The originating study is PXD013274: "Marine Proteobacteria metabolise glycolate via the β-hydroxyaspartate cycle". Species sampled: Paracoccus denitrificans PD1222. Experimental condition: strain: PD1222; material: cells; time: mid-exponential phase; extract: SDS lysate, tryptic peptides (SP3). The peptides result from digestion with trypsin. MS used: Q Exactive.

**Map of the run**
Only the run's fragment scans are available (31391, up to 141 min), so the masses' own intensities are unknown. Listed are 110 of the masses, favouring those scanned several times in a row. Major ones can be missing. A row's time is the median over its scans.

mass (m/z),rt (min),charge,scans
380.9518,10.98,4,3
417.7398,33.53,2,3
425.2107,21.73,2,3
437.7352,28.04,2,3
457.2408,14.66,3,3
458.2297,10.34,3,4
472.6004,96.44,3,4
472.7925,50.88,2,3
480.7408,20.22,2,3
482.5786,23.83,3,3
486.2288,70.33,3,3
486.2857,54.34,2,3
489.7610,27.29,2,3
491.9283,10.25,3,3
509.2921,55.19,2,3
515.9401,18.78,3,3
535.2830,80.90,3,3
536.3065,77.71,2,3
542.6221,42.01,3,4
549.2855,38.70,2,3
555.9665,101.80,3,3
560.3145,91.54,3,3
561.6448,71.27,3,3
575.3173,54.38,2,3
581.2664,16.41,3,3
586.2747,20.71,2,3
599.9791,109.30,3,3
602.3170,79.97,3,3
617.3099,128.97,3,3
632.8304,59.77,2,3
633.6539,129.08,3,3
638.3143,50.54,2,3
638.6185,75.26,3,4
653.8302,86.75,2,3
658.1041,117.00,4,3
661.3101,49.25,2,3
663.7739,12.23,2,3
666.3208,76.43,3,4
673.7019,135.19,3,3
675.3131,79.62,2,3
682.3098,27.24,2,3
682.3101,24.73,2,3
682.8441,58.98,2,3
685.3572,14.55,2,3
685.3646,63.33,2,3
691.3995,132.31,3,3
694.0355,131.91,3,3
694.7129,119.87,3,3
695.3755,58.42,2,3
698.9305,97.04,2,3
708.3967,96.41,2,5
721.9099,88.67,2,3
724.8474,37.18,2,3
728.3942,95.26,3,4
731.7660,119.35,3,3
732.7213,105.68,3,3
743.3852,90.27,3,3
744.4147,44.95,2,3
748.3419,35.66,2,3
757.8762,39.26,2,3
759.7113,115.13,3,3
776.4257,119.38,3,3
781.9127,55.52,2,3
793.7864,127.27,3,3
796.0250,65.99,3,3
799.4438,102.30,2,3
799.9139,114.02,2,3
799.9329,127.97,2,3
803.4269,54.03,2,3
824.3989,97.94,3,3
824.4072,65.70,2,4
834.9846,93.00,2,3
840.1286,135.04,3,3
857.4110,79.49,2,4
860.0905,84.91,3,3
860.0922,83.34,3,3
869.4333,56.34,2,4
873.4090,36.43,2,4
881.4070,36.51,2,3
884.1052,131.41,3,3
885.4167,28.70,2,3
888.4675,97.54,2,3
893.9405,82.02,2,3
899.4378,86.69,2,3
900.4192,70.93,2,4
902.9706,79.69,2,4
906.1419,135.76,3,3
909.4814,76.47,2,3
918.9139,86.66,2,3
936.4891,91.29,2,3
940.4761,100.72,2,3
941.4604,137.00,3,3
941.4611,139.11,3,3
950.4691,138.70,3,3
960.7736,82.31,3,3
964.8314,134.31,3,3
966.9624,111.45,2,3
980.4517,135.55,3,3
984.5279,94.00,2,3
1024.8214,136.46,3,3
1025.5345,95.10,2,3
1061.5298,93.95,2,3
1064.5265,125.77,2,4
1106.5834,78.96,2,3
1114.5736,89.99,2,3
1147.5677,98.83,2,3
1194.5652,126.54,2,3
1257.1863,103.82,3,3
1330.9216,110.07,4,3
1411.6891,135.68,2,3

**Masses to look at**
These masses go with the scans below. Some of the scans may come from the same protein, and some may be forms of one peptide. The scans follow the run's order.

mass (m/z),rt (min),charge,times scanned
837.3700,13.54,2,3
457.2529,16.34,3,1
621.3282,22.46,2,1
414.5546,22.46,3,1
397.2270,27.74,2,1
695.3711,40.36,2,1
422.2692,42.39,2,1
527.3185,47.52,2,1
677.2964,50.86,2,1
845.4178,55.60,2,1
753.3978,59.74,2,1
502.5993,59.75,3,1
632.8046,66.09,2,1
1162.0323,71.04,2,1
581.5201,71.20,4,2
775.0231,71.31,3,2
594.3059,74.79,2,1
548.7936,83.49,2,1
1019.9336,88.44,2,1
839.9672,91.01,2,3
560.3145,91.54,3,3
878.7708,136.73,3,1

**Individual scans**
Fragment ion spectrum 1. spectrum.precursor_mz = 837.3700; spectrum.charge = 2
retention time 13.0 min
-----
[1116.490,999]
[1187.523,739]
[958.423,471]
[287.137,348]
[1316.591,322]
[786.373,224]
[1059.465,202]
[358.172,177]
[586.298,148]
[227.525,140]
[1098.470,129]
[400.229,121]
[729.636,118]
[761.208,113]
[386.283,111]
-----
Likeliest peptide: ASQAEAGTGDAEGEAGPR [0.99]
Protein: Chaperone protein DnaK (dnaK, A1B4E9)
Ions assigned: 287.14 = b3+, 358.17 = b4+, 400.23 = y4+, 586.30 = y6+, 786.37 = y8+, 958.42 = y10+, 1059.47 = y11+, 1098.47 = y12-H2O+, 1116.49 = y12+, 1187.52 = y13+, 1316.59 = y14+

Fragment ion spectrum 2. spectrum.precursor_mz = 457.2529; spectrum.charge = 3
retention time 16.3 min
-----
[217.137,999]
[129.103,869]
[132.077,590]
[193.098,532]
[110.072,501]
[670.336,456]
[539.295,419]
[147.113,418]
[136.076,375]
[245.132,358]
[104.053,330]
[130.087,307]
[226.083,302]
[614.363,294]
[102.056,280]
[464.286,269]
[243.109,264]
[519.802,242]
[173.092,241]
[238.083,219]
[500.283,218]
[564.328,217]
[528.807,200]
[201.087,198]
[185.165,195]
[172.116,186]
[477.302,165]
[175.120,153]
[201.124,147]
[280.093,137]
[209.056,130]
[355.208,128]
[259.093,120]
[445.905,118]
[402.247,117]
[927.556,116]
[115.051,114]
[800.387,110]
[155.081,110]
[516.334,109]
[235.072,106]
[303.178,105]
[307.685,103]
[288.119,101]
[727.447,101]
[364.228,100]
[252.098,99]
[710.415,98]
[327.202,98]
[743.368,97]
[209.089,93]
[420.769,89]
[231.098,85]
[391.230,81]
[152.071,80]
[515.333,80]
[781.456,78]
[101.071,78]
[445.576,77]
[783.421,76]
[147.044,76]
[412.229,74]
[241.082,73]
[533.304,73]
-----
Likeliest peptide: NQAESLIHTTKK [0.99]
Protein: Chaperone protein DnaK (dnaK, A1B4E9)
Ions assigned: 101.07 = imm. Q, 102.06 = imm. E, 110.07 = imm. H, 129.10 = y1-H2O+, 130.09 = y1-NH3+, 147.11 = y1+, 226.08 = b2-NH3+, 243.11 = b2+, 288.12 = internal-AES, 307.69 = y5++, 364.23 = y6++, 420.77 = y7++, 464.29 = y8++, 477.30 = y4+, 519.80 = y9-H2O++, 528.81 = y9++, 564.33 = y10++, 614.36 = y5+, 710.42 = y6-NH3+, 727.45 = y6+, 927.56 = y8+

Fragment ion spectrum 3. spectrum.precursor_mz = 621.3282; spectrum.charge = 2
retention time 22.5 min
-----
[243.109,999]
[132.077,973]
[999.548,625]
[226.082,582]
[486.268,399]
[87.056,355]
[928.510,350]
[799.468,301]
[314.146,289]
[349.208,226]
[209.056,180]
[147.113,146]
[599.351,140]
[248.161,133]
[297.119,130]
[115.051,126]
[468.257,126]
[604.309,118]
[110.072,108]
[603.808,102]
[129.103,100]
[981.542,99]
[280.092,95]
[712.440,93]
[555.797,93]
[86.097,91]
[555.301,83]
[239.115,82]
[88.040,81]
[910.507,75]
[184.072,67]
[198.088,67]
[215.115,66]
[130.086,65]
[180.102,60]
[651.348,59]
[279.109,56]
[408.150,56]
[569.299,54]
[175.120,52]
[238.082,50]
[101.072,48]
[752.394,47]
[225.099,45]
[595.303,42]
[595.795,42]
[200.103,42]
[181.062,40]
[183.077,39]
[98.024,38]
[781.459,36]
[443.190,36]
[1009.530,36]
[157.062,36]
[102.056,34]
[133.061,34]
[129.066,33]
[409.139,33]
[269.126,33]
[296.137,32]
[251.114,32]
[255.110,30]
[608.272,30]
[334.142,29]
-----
Relative to scan 2, this peptide measures about 128.10 Da lighter. The peaks in common include scan 2's b2+ and y1+. Moved by the same mass: that scan's y4+ to 349.21 (y3+ here), y5+ to 486.27 (y4+ here), y6+ to 599.35 (y5+ here), y8+ to 799.47 (y7+ here).
Likeliest peptide: NQAESLIHTTK [0.99]
Protein: Chaperone protein DnaK (dnaK, A1B4E9)
Ions assigned: 86.10 = imm. L/I, 87.06 = a1+, 101.07 = imm. Q, 102.06 = imm. E, 110.07 = imm. H, 129.10 = y1-H2O+, 130.09 = y1-NH3+, 147.11 = y1+, 200.10 = internal-QA, 215.12 = a2+, 225.10 = b2-H2O+, 226.08 = b2-NH3+, 239.12 = internal-HT, 243.11 = b2+, 248.16 = y2+, 296.14 = b3-H2O+, 297.12 = b3-NH3+, 314.15 = b3+, 349.21 = y3+, 443.19 = b4+, 468.26 = y4-H2O+, 486.27 = y4+, 555.30 = y10-H2O++, 555.80 = y10-NH3++, 599.35 = y5+, 712.44 = y6+, 781.46 = y7-H2O+, 799.47 = y7+, 910.51 = y8-H2O+, 928.51 = y8+, 981.54 = y9-H2O+, 999.55 = y9+

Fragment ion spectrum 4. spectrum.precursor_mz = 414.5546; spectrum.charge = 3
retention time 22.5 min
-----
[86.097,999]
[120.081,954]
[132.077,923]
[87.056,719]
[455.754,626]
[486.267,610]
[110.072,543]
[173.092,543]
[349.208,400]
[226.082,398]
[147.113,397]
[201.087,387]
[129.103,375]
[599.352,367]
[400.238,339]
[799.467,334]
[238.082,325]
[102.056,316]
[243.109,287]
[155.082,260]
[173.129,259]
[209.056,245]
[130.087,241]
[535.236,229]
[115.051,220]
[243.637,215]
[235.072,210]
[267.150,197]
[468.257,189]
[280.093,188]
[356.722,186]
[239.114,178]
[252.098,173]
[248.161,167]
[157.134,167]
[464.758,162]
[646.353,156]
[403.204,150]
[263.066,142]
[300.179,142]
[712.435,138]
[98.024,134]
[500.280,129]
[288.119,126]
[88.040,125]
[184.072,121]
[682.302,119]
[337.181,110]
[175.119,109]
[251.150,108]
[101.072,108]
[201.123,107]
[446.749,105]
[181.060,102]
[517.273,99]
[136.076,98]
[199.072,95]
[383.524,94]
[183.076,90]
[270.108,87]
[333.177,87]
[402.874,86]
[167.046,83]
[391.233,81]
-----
The same neutral mass as scan 3, in a different charge state and at about the same time. The peaks in common include scan 3's b2+, y1+, y2+, y3+, y4+, y5+, y6+ and y7+.
Likeliest peptide: NQAESLIHTTK [0.99]
Protein: Chaperone protein DnaK (dnaK, A1B4E9)
Ions assigned: 86.10 = imm. L/I, 87.06 = a1+, 101.07 = imm. Q, 102.06 = imm. E, 110.07 = imm. H, 129.10 = y1-H2O+, 130.09 = y1-NH3+, 147.11 = y1+, 173.09 = internal-AE-CO, 173.13 = internal-SL-CO, 183.08 = internal-AE-H2O, 201.09 = internal-AE, 201.12 = internal-SL, 226.08 = b2-NH3+, 239.11 = internal-HT, 243.11 = b2+, 243.64 = y4++, 248.16 = y2+, 251.15 = internal-IH, 270.11 = internal-AES-H2O, 288.12 = internal-AES, 300.18 = y5++, 349.21 = y3+, 356.72 = y6++, 391.23 = y7-H2O++, 400.24 = y7++, 455.75 = y8-H2O++, 464.76 = y8++, 468.26 = y4-H2O+, 486.27 = y4+, 500.28 = y9++, 599.35 = y5+, 712.44 = y6+, 799.47 = y7+

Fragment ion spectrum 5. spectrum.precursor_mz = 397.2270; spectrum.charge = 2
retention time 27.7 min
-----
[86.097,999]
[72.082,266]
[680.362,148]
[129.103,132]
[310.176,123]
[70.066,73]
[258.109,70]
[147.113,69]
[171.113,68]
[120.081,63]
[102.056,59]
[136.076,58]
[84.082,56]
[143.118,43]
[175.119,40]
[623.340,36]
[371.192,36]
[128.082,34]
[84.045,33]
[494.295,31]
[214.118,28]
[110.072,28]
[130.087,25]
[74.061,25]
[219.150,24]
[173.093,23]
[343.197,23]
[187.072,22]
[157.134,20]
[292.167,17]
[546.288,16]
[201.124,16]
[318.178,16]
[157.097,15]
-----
Likeliest peptide: LGEAIYK [0.99]
Protein: Chaperone protein DnaK (dnaK, A1B4E9)
Ions assigned: 84.05 = imm. E-H2O, 84.08 = imm. K-NH3, 86.10 = imm. L/I, 102.06 = imm. E, 129.10 = y1-H2O+, 130.09 = y1-NH3+, 136.08 = imm. Y, 143.12 = a2+, 147.11 = y1+, 171.11 = b2+, 187.07 = internal-GE, 258.11 = internal-GEA, 292.17 = y2-H2O+, 310.18 = y2+, 343.20 = a4+, 371.19 = b4+, 494.30 = y4+, 623.34 = y5+, 680.36 = y6+

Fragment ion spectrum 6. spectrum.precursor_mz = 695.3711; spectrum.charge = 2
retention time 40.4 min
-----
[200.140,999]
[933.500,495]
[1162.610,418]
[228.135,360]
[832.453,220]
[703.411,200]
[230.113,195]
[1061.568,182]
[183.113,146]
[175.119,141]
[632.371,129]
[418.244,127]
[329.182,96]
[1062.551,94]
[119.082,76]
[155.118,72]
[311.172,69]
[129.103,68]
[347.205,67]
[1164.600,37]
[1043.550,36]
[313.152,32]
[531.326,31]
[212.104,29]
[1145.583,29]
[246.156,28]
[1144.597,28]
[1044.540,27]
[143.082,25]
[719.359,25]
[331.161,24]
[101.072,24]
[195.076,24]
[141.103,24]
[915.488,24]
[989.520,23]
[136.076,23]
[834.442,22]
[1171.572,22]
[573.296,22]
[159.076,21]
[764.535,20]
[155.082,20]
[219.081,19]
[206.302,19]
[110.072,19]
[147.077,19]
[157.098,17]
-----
Likeliest peptide: NITQTEATLATAR [0.99]
Protein: Transcriptional regulator, MerR family (Pden_2867, A1B607)
Ions assigned: 101.07 = imm. Q, 175.12 = y1+, 200.14 = a2+, 212.10 = internal-TQ-H2O, 228.14 = b2+, 230.11 = internal-TQ, 246.16 = y2+, 311.17 = b3-H2O+, 313.15 = internal-TQT-H2O, 329.18 = b3+, 331.16 = internal-TQT, 347.21 = y3+, 418.24 = y4+, 531.33 = y5+, 573.30 = y11-NH3++, 632.37 = y6+, 703.41 = y7+, 832.45 = y8+, 915.49 = y9-H2O+, 933.50 = y9+, 1043.55 = b10+, 1044.54 = y10-NH3+, 1061.57 = y10+, 1144.60 = b11+, 1145.58 = y11-NH3+, 1162.61 = y11+

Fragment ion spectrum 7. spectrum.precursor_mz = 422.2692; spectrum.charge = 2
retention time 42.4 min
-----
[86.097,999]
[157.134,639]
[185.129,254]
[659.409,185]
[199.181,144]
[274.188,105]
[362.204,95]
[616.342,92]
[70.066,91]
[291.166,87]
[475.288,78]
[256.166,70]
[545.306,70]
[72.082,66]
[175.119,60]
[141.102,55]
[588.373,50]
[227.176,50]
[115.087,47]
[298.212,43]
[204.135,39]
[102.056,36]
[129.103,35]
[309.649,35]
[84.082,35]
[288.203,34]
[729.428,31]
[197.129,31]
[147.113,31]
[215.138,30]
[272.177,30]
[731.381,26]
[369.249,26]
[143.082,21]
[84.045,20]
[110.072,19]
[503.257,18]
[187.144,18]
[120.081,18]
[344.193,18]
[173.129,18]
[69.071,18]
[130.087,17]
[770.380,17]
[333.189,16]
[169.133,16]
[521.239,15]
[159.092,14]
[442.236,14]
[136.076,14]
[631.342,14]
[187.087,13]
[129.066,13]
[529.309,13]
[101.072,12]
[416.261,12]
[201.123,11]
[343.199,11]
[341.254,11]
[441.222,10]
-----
Likeliest peptide: AIALIASGK [0.99]
Protein: Alcohol dehydrogenase GroES domain protein (Pden_2163, A1B411)
Ions assigned: 84.08 = imm. K-NH3, 86.10 = imm. L/I, 129.10 = y1-H2O+, 130.09 = y1-NH3+, 147.11 = y1+, 157.13 = a2+, 185.13 = b2+, 199.18 = internal-LI-CO, 204.14 = y2+, 227.18 = internal-LI, 256.17 = b3+, 291.17 = y3+, 298.21 = internal-IAL, 341.25 = a4+, 344.19 = y4-H2O+, 362.20 = y4+, 369.25 = b4+, 475.29 = y5+, 588.37 = y6+, 659.41 = y7+

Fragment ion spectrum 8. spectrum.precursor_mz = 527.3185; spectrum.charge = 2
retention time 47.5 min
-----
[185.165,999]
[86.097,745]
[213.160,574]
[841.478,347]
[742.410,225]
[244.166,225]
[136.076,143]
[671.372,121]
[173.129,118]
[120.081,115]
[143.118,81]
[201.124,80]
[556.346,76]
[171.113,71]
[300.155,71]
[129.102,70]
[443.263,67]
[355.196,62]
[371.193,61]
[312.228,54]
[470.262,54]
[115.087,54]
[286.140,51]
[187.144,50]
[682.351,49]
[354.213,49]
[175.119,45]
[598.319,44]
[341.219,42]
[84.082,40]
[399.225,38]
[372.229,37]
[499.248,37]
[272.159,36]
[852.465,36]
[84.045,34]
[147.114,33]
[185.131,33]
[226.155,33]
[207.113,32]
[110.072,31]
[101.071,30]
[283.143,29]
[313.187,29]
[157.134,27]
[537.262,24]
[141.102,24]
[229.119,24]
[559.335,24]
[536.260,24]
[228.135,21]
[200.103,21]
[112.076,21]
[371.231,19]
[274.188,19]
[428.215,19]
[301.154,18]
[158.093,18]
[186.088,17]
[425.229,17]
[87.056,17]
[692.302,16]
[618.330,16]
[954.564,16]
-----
Likeliest peptide: VIVADLAQPK [0.99]
Protein: Alcohol dehydrogenase GroES domain protein (Pden_2163, A1B411)
Ions assigned: 84.05 = imm. Q-NH3, 84.08 = imm. K-NH3, 86.10 = imm. L/I, 101.07 = imm. Q, 129.10 = y1-H2O+, 143.12 = internal-VA-CO, 147.11 = y1+, 171.11 = internal-VA, 185.17 = a2+, 200.10 = internal-AQ, 201.12 = internal-DL-CO, 213.16 = b2+, 226.16 = y2-H2O+, 229.12 = internal-DL, 244.17 = y2+, 286.14 = internal-VAD, 300.16 = internal-ADL, 312.23 = b3+, 313.19 = internal-LAQ, 354.21 = y3-H2O+, 355.20 = y3-NH3+, 371.19 = internal-ADLA, 372.23 = y3+, 399.23 = internal-IVAD, 428.22 = internal-DLAQ, 443.26 = y4+, 556.35 = y5+, 671.37 = y6+, 742.41 = y7+, 841.48 = y8+, 954.56 = y9+

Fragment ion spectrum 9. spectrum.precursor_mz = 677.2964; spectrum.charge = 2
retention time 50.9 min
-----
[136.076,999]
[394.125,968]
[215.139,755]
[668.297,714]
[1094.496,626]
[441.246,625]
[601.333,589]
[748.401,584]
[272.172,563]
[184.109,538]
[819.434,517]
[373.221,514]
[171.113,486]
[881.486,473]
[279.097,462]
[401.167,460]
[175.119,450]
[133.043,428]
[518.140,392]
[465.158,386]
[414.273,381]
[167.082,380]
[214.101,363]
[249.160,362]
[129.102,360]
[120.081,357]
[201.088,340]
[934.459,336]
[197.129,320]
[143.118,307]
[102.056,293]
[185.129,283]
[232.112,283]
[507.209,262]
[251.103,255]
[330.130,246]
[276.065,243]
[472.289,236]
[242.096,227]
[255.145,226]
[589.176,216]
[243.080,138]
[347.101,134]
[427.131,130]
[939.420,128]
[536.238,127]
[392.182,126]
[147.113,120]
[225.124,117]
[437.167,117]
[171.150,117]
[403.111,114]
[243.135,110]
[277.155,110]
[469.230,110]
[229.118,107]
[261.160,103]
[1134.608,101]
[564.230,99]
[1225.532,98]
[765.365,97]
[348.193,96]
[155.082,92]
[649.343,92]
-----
Likeliest peptide: QMC[+57.0215]DAFEVTPR [0.90]
Protein: Transcriptional regulator, MerR family (Pden_2867, A1B607)
Ions assigned: 102.06 = imm. E, 120.08 = imm. F, 133.04 = imm. C(cam), 175.12 = y1+, 232.11 = a2+, 242.10 = b2-H2O+, 243.08 = b2-NH3+, 255.15 = y2-NH3+, 272.17 = y2+, 347.10 = internal-C[+57.0215]DA, 373.22 = y3+, 403.11 = b3-NH3+, 472.29 = y4+, 518.14 = b4-NH3+, 589.18 = b5-NH3+, 601.33 = y5+, 668.30 = precursor-H2O++, 748.40 = y6+, 819.43 = y7+, 934.46 = y8+, 1094.50 = y9+, 1225.53 = y10+

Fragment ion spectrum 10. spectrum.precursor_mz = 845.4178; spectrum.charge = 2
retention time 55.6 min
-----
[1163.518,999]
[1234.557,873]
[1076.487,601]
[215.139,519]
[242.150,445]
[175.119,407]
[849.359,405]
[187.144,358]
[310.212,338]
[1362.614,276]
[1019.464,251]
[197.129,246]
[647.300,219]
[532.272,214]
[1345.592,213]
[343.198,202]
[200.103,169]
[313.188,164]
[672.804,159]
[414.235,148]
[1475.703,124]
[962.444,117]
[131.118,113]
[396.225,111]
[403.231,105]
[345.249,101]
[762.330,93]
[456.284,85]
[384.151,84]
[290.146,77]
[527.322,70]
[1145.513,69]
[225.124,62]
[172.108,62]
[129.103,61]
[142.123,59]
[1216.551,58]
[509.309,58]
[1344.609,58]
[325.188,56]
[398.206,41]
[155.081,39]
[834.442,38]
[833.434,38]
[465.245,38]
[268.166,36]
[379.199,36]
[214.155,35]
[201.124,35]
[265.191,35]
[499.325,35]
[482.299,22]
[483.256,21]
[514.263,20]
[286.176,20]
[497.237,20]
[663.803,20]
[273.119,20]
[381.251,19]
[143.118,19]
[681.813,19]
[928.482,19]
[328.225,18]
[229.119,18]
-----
Likeliest peptide: ITIQASGGLSDDEIDR [0.99]
Protein: Chaperone protein DnaK (dnaK, A1B4E9)
Ions assigned: 172.11 = internal-QA-CO, 175.12 = y1+, 187.14 = a2+, 197.13 = b2-H2O+, 200.10 = internal-QA, 201.12 = internal-LS, 214.16 = internal-IQ-CO, 215.14 = b2+, 229.12 = internal-ID, 242.15 = internal-IQ, 273.12 = y2-NH3+, 290.15 = y2+, 310.21 = b3-H2O+, 313.19 = internal-IQA, 325.19 = internal-TIQ-H2O, 328.23 = b3+, 343.20 = internal-TIQ, 403.23 = y3+, 414.24 = internal-TIQA, 456.28 = b4+, 499.33 = a5+, 509.31 = b5-H2O+, 514.26 = y4-H2O+, 527.32 = b5+, 532.27 = y4+, 647.30 = y5+, 672.80 = y13-H2O++, 681.81 = y13++, 762.33 = y6+, 849.36 = y7+, 962.44 = y8+, 1019.46 = y9+, 1076.49 = y10+, 1145.51 = y11-H2O+, 1163.52 = y11+, 1216.55 = y12-H2O+, 1234.56 = y12+, 1344.61 = y13-H2O+, 1345.59 = y13-NH3+, 1362.61 = y13+, 1475.70 = y14+

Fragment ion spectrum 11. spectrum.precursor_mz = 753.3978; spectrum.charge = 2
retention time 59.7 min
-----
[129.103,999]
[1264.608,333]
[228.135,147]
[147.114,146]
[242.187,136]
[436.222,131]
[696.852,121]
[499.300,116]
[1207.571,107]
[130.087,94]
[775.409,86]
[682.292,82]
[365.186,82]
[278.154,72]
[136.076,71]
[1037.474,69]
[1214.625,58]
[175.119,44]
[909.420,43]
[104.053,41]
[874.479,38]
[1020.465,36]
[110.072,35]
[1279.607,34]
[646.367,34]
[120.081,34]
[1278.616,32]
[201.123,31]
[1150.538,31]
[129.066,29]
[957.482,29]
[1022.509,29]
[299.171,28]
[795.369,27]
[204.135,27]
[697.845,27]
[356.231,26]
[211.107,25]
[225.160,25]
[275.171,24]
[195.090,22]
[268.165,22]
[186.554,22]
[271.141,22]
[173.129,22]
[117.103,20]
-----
Likeliest peptide: IKGGIQNLMDASMK [0.99]
Protein: Chaperone protein DnaK (dnaK, A1B4E9)
Ions assigned: 104.05 = imm. M, 129.10 = y1-H2O+, 130.09 = y1-NH3+, 147.11 = y1+, 225.16 = b2-NH3+, 228.14 = internal-NL, 242.19 = b2+, 278.15 = y2+, 299.17 = internal-GIQ, 356.23 = b4+, 365.19 = y3+, 436.22 = y4+, 682.29 = y6+, 696.85 = y13++, 795.37 = y7+, 909.42 = y8+, 1020.47 = y9-NH3+, 1037.47 = y9+, 1207.57 = y11+, 1264.61 = y12+

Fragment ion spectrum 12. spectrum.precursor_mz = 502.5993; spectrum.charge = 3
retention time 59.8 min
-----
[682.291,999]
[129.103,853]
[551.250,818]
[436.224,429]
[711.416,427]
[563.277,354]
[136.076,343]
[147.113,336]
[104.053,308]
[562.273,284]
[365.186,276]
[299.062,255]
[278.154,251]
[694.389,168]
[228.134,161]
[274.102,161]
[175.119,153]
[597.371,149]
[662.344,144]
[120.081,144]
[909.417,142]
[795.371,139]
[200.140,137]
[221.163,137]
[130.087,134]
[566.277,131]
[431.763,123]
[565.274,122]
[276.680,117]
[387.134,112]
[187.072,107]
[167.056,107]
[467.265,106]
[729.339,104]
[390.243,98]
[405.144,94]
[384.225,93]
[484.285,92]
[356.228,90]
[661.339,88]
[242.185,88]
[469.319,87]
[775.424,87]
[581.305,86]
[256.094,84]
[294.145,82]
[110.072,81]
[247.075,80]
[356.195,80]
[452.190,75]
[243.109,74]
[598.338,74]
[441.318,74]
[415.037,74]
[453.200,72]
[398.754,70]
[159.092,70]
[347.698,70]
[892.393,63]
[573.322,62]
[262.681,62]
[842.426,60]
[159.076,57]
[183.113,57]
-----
The same neutral mass as scan 11, in a different charge state and at about the same time. The peaks in common include that scan's b4+, y1+, y2+, y3+, y4+, y6+, y7+ and y8+.
Likeliest peptide: IKGGIQNLMDASMK [0.99]
Protein: Chaperone protein DnaK (dnaK, A1B4E9)
Ions assigned: 104.05 = imm. M, 129.10 = y1-H2O+, 130.09 = y1-NH3+, 147.11 = y1+, 159.08 = internal-AS, 187.07 = internal-DA, 200.14 = internal-NL-CO, 228.13 = internal-NL, 242.19 = b2+, 243.11 = internal-QN, 247.08 = internal-MD, 256.09 = internal-DAS-H2O, 274.10 = internal-DAS, 278.15 = y2+, 347.70 = b7-NH3++, 356.20 = internal-IQN, 356.23 = b4+, 365.19 = y3+, 405.14 = internal-MDAS, 436.22 = y4+, 441.32 = a5+, 469.32 = b5+, 551.25 = y5+, 597.37 = b6+, 682.29 = y6+, 694.39 = b7-NH3+, 711.42 = b7+, 795.37 = y7+, 892.39 = y8-NH3+, 909.42 = y8+
Another precursor seems to contribute: GHEQIYLVGGSWR (3+), giving 175.12 = y1+, 452.19 = b4+, 562.27 = y5+, 565.27 = b5+, 661.34 = y6+

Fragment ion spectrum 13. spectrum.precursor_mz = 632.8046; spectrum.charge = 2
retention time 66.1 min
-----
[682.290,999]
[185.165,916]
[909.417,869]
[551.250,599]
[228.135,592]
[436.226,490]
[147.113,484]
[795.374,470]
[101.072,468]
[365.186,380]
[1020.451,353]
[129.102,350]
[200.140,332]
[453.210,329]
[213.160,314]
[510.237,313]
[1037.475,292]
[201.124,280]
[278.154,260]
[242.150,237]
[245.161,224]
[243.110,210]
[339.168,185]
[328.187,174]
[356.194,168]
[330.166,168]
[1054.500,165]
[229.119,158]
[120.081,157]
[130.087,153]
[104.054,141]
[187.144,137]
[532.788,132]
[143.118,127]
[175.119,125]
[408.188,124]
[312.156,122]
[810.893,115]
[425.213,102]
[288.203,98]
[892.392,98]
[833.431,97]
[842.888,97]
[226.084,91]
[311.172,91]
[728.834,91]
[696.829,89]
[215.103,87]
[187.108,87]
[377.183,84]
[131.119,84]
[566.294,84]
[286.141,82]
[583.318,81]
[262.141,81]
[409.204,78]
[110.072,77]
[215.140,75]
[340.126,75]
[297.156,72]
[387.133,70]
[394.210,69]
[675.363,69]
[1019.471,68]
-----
Against scan 12, this peptide measures about 241.18 Da lighter. The peaks in common include that scan's y1+, y2+, y3+, y4+, y5+, y6+, y7+ and y8+. Shifted by that mass: scan 12's b5+ to 228.14 (b3+ here), b6+ to 356.19 (b4+ here).
Likeliest peptide: GGIQNLMDASMK [0.99]
Protein: Chaperone protein DnaK (dnaK, A1B4E9)
Ions assigned: 101.07 = imm. Q, 104.05 = imm. M, 129.10 = y1-H2O+, 130.09 = y1-NH3+, 147.11 = y1+, 200.14 = a3+, 228.14 = b3+, 242.15 = internal-IQ, 243.11 = internal-QN, 278.15 = y2+, 339.17 = b4-NH3+, 356.19 = b4+, 365.19 = y3+, 436.23 = y4+, 453.21 = b5-NH3+, 510.24 = y9-H2O++, 551.25 = y5+, 566.29 = b6-NH3+, 583.32 = b6+, 682.29 = y6+, 795.37 = y7+, 892.39 = y8-NH3+, 909.42 = y8+, 1019.47 = y9-H2O+, 1020.45 = y9-NH3+, 1037.48 = y9+

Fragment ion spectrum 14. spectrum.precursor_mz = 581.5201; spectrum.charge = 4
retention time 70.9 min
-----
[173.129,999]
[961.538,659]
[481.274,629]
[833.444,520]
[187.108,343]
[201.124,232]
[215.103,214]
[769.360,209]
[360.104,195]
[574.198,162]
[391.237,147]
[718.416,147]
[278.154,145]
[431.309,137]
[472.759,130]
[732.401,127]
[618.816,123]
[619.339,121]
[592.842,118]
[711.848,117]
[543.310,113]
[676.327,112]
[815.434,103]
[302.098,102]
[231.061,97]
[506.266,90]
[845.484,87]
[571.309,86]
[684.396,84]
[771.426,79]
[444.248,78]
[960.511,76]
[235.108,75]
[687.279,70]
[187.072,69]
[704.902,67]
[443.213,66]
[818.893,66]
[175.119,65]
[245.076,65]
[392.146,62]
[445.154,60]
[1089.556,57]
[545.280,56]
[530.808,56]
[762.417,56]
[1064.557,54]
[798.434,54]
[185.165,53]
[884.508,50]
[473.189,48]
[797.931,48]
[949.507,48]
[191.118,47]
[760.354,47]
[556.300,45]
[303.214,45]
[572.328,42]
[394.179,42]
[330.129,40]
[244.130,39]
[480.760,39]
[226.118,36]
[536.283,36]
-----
Likeliest peptide: DVDDEIVDADFEDLGEDKRK [0.99]
Protein: Chaperone protein DnaK (dnaK, A1B4E9)
Ions assigned: 187.11 = a2+, 215.10 = b2+, 302.10 = internal-DAD, 303.21 = y2+, 330.13 = b3+, 360.10 = internal-DDE, 392.15 = internal-DFE, 431.31 = y3+, 445.15 = b4+, 473.19 = internal-DDEI, 480.76 = y8++, 545.28 = y9++, 574.20 = b5+, 618.82 = y10++, 676.33 = y11++, 687.28 = b6+, 711.85 = y12++, 732.40 = y6+, 760.35 = y13-H2O++, 769.36 = y13++, 818.89 = y14++, 845.48 = y7+, 960.51 = y8+, 1089.56 = y9+

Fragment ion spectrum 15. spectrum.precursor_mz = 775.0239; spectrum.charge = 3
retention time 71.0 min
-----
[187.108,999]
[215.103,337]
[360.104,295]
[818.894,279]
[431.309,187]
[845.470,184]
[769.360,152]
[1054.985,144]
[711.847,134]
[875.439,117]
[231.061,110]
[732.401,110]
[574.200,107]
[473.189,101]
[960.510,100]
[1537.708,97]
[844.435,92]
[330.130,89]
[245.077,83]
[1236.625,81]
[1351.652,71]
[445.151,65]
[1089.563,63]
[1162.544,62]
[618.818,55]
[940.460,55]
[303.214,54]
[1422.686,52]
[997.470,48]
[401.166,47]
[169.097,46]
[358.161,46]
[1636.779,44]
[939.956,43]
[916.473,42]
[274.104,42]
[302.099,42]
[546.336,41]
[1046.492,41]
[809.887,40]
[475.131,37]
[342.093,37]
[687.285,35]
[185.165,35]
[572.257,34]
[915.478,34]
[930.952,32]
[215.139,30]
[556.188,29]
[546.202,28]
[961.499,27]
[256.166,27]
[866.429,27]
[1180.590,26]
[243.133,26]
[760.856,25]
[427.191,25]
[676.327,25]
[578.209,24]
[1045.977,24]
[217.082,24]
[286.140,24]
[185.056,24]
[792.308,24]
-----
Same neutral mass as scan 14, in a different charge state and at about the same time. Recurring here: that scan's y6+, y8+, y9+, y10++, y11++, y12++, y13++ and y14++.
Likeliest peptide: DVDDEIVDADFEDLGEDKRK [0.99]
Protein: Chaperone protein DnaK (dnaK, A1B4E9)
Ions assigned: 187.11 = a2+, 215.10 = b2+, 215.14 = internal-EI-CO, 217.08 = internal-DE-CO, 231.06 = internal-DD, 243.13 = internal-EI, 245.08 = internal-DE, 286.14 = internal-VDA, 302.10 = internal-DAD, 303.21 = y2+, 330.13 = b3+, 342.09 = internal-DDE-H2O, 358.16 = internal-DEI, 360.10 = internal-DDE, 401.17 = internal-VDAD, 431.31 = y3+, 473.19 = internal-DDEI, 546.20 = a5+, 546.34 = y4+, 556.19 = b5-H2O+, 574.20 = b5+, 618.82 = y10++, 676.33 = y11++, 687.29 = b6+, 711.85 = y12++, 732.40 = y6+, 769.36 = y13++, 809.89 = y14-H2O++, 818.89 = y14++, 866.43 = y15-H2O++, 875.44 = y15++, 930.95 = y16-H2O++, 939.96 = y16++, 940.46 = y16++ 13C, 960.51 = y8+, 997.47 = y17++, 1045.98 = y18-H2O++, 1054.99 = y18++, 1089.56 = y9+, 1236.63 = y10+, 1351.65 = y11+, 1422.69 = y12+, 1537.71 = y13+, 1636.78 = y14+

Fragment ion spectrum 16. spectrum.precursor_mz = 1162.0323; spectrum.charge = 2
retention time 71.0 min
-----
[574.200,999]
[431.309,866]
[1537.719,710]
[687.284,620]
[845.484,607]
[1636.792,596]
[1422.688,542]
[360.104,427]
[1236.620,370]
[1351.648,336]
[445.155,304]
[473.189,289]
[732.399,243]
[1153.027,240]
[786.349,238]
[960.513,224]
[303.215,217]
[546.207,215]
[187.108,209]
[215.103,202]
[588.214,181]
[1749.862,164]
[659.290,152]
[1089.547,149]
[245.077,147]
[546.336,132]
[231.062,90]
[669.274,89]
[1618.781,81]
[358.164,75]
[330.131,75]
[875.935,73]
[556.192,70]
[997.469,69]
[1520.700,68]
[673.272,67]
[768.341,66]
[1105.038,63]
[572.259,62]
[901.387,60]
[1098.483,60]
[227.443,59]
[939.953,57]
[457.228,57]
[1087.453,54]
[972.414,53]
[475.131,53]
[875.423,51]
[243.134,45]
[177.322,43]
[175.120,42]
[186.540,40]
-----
Same neutral mass as scan 15, at another charge and at about the same time. The peaks in common include that scan's y10+, y11+, y12+, y13+, y14+, y15++, y16++ and y17++.
Likeliest peptide: DVDDEIVDADFEDLGEDKRK [0.99]
Protein: Chaperone protein DnaK (dnaK, A1B4E9)
Ions assigned: 187.11 = a2+, 215.10 = b2+, 231.06 = internal-DD, 243.13 = internal-EI, 245.08 = internal-DE, 303.22 = y2+, 330.13 = b3+, 360.10 = internal-DDE, 431.31 = y3+, 445.16 = b4+, 457.23 = internal-DEIV, 473.19 = internal-DDEI, 546.21 = a5+, 546.34 = y4+, 556.19 = b5-H2O+, 574.20 = b5+, 659.29 = a6+, 669.27 = b6-H2O+, 687.28 = b6+, 732.40 = y6+, 768.34 = b7-H2O+, 786.35 = b7+, 845.48 = y7+, 875.42 = y15++, 901.39 = b8+, 939.95 = y16++, 960.51 = y8+, 972.41 = b9+, 997.47 = y17++, 1087.45 = b10+, 1089.55 = y9+, 1153.03 = precursor-H2O++, 1236.62 = y10+, 1351.65 = y11+, 1422.69 = y12+, 1520.70 = y13-NH3+, 1537.72 = y13+, 1618.78 = y14-H2O+, 1636.79 = y14+, 1749.86 = y15+

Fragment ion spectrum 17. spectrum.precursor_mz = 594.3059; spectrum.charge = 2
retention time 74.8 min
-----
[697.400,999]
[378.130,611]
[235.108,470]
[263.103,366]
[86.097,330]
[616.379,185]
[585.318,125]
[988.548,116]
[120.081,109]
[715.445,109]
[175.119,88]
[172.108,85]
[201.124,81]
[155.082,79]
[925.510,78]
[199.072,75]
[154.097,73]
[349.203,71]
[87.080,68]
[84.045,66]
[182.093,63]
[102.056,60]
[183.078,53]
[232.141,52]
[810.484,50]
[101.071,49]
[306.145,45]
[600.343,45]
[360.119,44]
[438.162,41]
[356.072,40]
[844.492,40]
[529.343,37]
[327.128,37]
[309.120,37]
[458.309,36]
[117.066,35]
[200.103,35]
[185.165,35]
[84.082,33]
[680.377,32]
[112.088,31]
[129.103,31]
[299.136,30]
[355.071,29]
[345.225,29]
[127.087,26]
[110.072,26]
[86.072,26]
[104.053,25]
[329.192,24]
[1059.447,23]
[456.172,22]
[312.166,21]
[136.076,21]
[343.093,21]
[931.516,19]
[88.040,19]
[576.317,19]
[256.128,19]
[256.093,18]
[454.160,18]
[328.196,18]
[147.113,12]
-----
Likeliest peptide: DFDIPGTLGPR [0.99]
Protein: Alcohol dehydrogenase GroES domain protein (Pden_2163, A1B411)
Ions assigned: 86.10 = imm. L/I, 88.04 = a1+, 112.09 = imm. R-NH3, 120.08 = imm. F, 127.09 = internal-PG-CO, 155.08 = internal-PG, 175.12 = y1+, 235.11 = a2+, 256.13 = internal-PGT, 263.10 = b2+, 312.17 = y3-NH3+, 329.19 = y3+, 349.20 = y7++, 360.12 = b3-H2O+, 378.13 = b3+, 600.34 = y6+, 680.38 = y7-NH3+, 697.40 = y7+, 810.48 = y8+, 925.51 = y9+

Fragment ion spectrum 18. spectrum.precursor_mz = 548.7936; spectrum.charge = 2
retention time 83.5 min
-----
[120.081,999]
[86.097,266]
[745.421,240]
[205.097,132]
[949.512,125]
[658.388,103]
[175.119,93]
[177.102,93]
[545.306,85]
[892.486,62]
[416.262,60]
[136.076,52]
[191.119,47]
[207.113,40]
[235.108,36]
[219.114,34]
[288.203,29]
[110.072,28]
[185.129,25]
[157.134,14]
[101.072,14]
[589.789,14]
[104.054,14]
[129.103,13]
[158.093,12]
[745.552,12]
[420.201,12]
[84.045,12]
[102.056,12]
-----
Likeliest peptide: FGFSLEQIR [0.99]
Protein: Transcriptional regulator, MerR family (Pden_2867, A1B607)
Ions assigned: 84.05 = imm. E-H2O, 86.10 = imm. L/I, 101.07 = imm. Q, 102.06 = imm. E, 120.08 = imm. F, 158.09 = y1-NH3+, 175.12 = y1+, 177.10 = a2+, 205.10 = b2+, 207.11 = internal-FS-CO, 235.11 = internal-FS, 288.20 = y2+, 416.26 = y3+, 545.31 = y4+, 658.39 = y5+, 745.42 = y6+, 892.49 = y7+, 949.51 = y8+

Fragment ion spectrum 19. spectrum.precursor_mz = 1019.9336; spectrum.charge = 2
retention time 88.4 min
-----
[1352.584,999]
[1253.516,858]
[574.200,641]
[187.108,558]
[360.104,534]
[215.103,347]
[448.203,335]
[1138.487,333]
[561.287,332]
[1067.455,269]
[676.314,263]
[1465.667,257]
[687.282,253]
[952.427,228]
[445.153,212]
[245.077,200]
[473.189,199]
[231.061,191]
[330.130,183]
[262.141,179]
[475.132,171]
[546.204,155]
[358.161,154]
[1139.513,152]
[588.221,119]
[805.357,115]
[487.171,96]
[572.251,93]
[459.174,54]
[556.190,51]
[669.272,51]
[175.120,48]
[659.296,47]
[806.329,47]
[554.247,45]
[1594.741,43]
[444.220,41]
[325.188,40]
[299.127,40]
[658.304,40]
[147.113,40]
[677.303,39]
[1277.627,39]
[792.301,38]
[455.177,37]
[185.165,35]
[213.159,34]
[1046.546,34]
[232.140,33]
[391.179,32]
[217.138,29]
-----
Relative to scan 15, the neutral mass is about 284.20 Da lighter. Recurring here: that scan's b2+, b3+, b5+ and b6+. Moved by the same mass: scan 15's y3+ to 147.11 (y1+ here), y4+ to 262.14 (y2+ here), y6+ to 448.20 (y4+ here), y8+ to 676.31 (y6+ here), y9+ to 805.36 (y7+ here).
Likeliest peptide: DVDDEIVDADFEDLGEDK [0.99]
Protein: Chaperone protein DnaK (dnaK, A1B4E9)
Ions assigned: 147.11 = y1+, 185.17 = internal-IV-CO, 187.11 = a2+, 213.16 = internal-IV, 215.10 = b2+, 231.06 = internal-DD, 245.08 = internal-DE, 262.14 = y2+, 330.13 = b3+, 358.16 = internal-DEI, 360.10 = internal-DDE, 391.18 = y3+, 445.15 = b4+, 448.20 = y4+, 459.17 = internal-VDDE, 473.19 = internal-DDEI, 546.20 = a5+, 556.19 = b5-H2O+, 561.29 = y5+, 574.20 = b5+, 658.30 = y6-H2O+, 659.30 = y6-NH3+, 669.27 = b6-H2O+, 676.31 = y6+, 687.28 = b6+, 805.36 = y7+, 952.43 = y8+, 1067.46 = y9+, 1138.49 = y10+, 1253.52 = y11+, 1352.58 = y12+, 1465.67 = y13+

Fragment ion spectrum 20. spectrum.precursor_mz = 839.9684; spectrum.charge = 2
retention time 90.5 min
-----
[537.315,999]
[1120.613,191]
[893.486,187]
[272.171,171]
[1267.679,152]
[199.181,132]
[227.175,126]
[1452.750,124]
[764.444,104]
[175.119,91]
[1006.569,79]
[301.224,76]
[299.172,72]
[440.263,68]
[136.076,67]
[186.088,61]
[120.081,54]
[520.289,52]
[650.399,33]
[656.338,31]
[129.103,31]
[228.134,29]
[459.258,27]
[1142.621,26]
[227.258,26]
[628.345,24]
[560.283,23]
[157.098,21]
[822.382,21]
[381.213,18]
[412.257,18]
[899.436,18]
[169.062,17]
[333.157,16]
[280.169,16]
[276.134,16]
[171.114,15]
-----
Likeliest peptide: LLGQFNLENIPPAPR [0.99]
Protein: Chaperone protein DnaK (dnaK, A1B4E9)
Ions assigned: 120.08 = imm. F, 171.11 = internal-LG, 175.12 = y1+, 186.09 = internal-GQ, 199.18 = a2+, 227.18 = b2+, 228.13 = internal-NL, 272.17 = y2+, 276.13 = internal-QF, 299.17 = internal-LGQ, 333.16 = internal-GQF, 412.26 = b4+, 440.26 = y4+, 520.29 = y5-NH3+, 537.32 = y5+, 650.40 = y6+, 656.34 = b6-NH3+, 764.44 = y7+, 893.49 = y8+, 1006.57 = y9+, 1120.61 = y10+, 1142.62 = b10+, 1267.68 = y11+, 1452.75 = y13+

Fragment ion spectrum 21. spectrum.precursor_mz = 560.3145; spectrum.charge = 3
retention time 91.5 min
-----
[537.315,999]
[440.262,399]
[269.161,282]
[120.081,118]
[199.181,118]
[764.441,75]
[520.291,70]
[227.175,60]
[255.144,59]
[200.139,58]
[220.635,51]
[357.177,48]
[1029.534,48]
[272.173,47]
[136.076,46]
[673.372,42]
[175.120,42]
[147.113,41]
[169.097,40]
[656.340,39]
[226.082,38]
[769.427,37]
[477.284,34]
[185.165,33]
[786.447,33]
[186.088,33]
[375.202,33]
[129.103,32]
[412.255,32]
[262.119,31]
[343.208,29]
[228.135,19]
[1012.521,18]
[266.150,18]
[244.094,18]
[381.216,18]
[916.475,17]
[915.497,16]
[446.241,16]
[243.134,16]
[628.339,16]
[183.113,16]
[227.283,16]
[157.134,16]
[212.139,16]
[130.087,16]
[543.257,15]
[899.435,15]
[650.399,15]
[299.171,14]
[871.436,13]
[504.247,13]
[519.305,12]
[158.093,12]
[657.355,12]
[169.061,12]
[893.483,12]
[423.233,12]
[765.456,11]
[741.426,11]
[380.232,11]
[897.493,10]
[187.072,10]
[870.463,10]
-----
Same neutral mass as scan 20, at another charge. The peaks in common include scan 20's b4+, y1+, y2+, y4+, y5+, y6+, y7+ and y8+.
Likeliest peptide: LLGQFNLENIPPAPR [0.99]
Protein: Chaperone protein DnaK (dnaK, A1B4E9)
Ions assigned: 120.08 = imm. F, 158.09 = y1-NH3+, 169.10 = internal-PA, 175.12 = y1+, 186.09 = internal-GQ, 199.18 = a2+, 200.14 = internal-NL-CO, 220.64 = y4++, 226.08 = internal-EN-H2O, 227.18 = b2+, 228.14 = internal-NL, 243.13 = internal-LE, 244.09 = internal-EN, 255.14 = y2-NH3+, 262.12 = internal-FN, 266.15 = internal-PPA, 269.16 = y5++, 272.17 = y2+, 299.17 = internal-LGQ, 343.21 = y3+, 357.18 = internal-NLE, 375.20 = internal-FNL, 412.26 = b4+, 423.23 = y4-NH3+, 440.26 = y4+, 446.24 = internal-LGQF, 504.25 = internal-FNLE, 520.29 = y5-NH3+, 537.32 = y5+, 650.40 = y6+, 656.34 = b6-NH3+, 673.37 = b6+, 764.44 = y7+, 769.43 = b7-NH3+, 786.45 = b7+, 893.48 = y8+, 897.49 = b8-H2O+, 915.50 = b8+, 1012.52 = b9-NH3+, 1029.53 = b9+

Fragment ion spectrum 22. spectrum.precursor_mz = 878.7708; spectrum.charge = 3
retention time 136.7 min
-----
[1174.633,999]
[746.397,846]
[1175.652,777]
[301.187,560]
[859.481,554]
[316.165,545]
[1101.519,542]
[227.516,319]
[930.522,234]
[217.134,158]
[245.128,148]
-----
Likeliest peptide: LPDNVSFAEGAMVEPFAIGMQAALR [0.60]
Protein: Alcohol dehydrogenase GroES domain protein (Pden_2163, A1B411), if the peptide is right
Ions assigned: 217.13 = internal-PF-CO, 245.13 = internal-PF, 316.17 = internal-PFA, 746.40 = y7+, 859.48 = y8+, 930.52 = y9+, 1101.52 = b11+, 1174.63 = y11+

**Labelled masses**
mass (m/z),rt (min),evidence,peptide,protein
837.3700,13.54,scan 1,ASQAEAGTGDAEGEAGPR,dnaK
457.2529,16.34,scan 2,NQAESLIHTTKK,dnaK
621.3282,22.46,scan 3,NQAESLIHTTK,dnaK
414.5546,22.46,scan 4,NQAESLIHTTK,dnaK
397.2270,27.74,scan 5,LGEAIYK,dnaK
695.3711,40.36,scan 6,NITQTEATLATAR,"Transcriptional regulator, MerR family (A1B607)"
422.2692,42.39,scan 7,AIALIASGK,Alcohol dehydrogenase GroES domain protein (A1B411)
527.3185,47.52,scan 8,VIVADLAQPK,Alcohol dehydrogenase GroES domain protein (A1B411)
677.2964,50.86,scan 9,QMC[+57.0215]DAFEVTPR,"Transcriptional regulator, MerR family (A1B607)"
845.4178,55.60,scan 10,ITIQASGGLSDDEIDR,dnaK
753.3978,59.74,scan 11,IKGGIQNLMDASMK,dnaK
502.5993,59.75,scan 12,IKGGIQNLMDASMK,dnaK
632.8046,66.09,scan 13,GGIQNLMDASMK,dnaK
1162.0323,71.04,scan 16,DVDDEIVDADFEDLGEDKRK,dnaK
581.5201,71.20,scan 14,DVDDEIVDADFEDLGEDKRK,dnaK
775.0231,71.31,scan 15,DVDDEIVDADFEDLGEDKRK,dnaK
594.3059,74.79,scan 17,DFDIPGTLGPR,Alcohol dehydrogenase GroES domain protein (A1B411)
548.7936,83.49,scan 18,FGFSLEQIR,"Transcriptional regulator, MerR family (A1B607)"
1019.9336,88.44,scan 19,DVDDEIVDADFEDLGEDK,dnaK
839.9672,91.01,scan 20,LLGQFNLENIPPAPR,dnaK
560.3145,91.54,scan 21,LLGQFNLENIPPAPR,dnaK
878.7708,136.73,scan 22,LPDNVSFAEGAMVEPFAIGMQAALR (uncertain),"Alcohol dehydrogenase GroES domain protein (A1B411), if the peptide is right"

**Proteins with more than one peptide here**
- Scans 1, 2, 3, 4, 5, 10, 11, 12, 13, 14, 15, 16, 19, 20 and 21: 10 peptides of Chaperone protein DnaK (dnaK, A1B4E9). These scans cover residues 449-463, 495-510, 533-544 and 580-638 of its 638 residues.
- Scans 6, 9 and 18: 3 peptides of Transcriptional regulator, MerR family (Pden_2867, A1B607). These scans cover residues 50-60, 99-107 and 119-131 of its 169 residues.
- Scans 7, 8 and 17: 3 peptides of Alcohol dehydrogenase GroES domain protein (Pden_2163, A1B411). These scans cover residues 16-26, 193-202 and 298-306 of its 345 residues. Scan 22 may belong here too.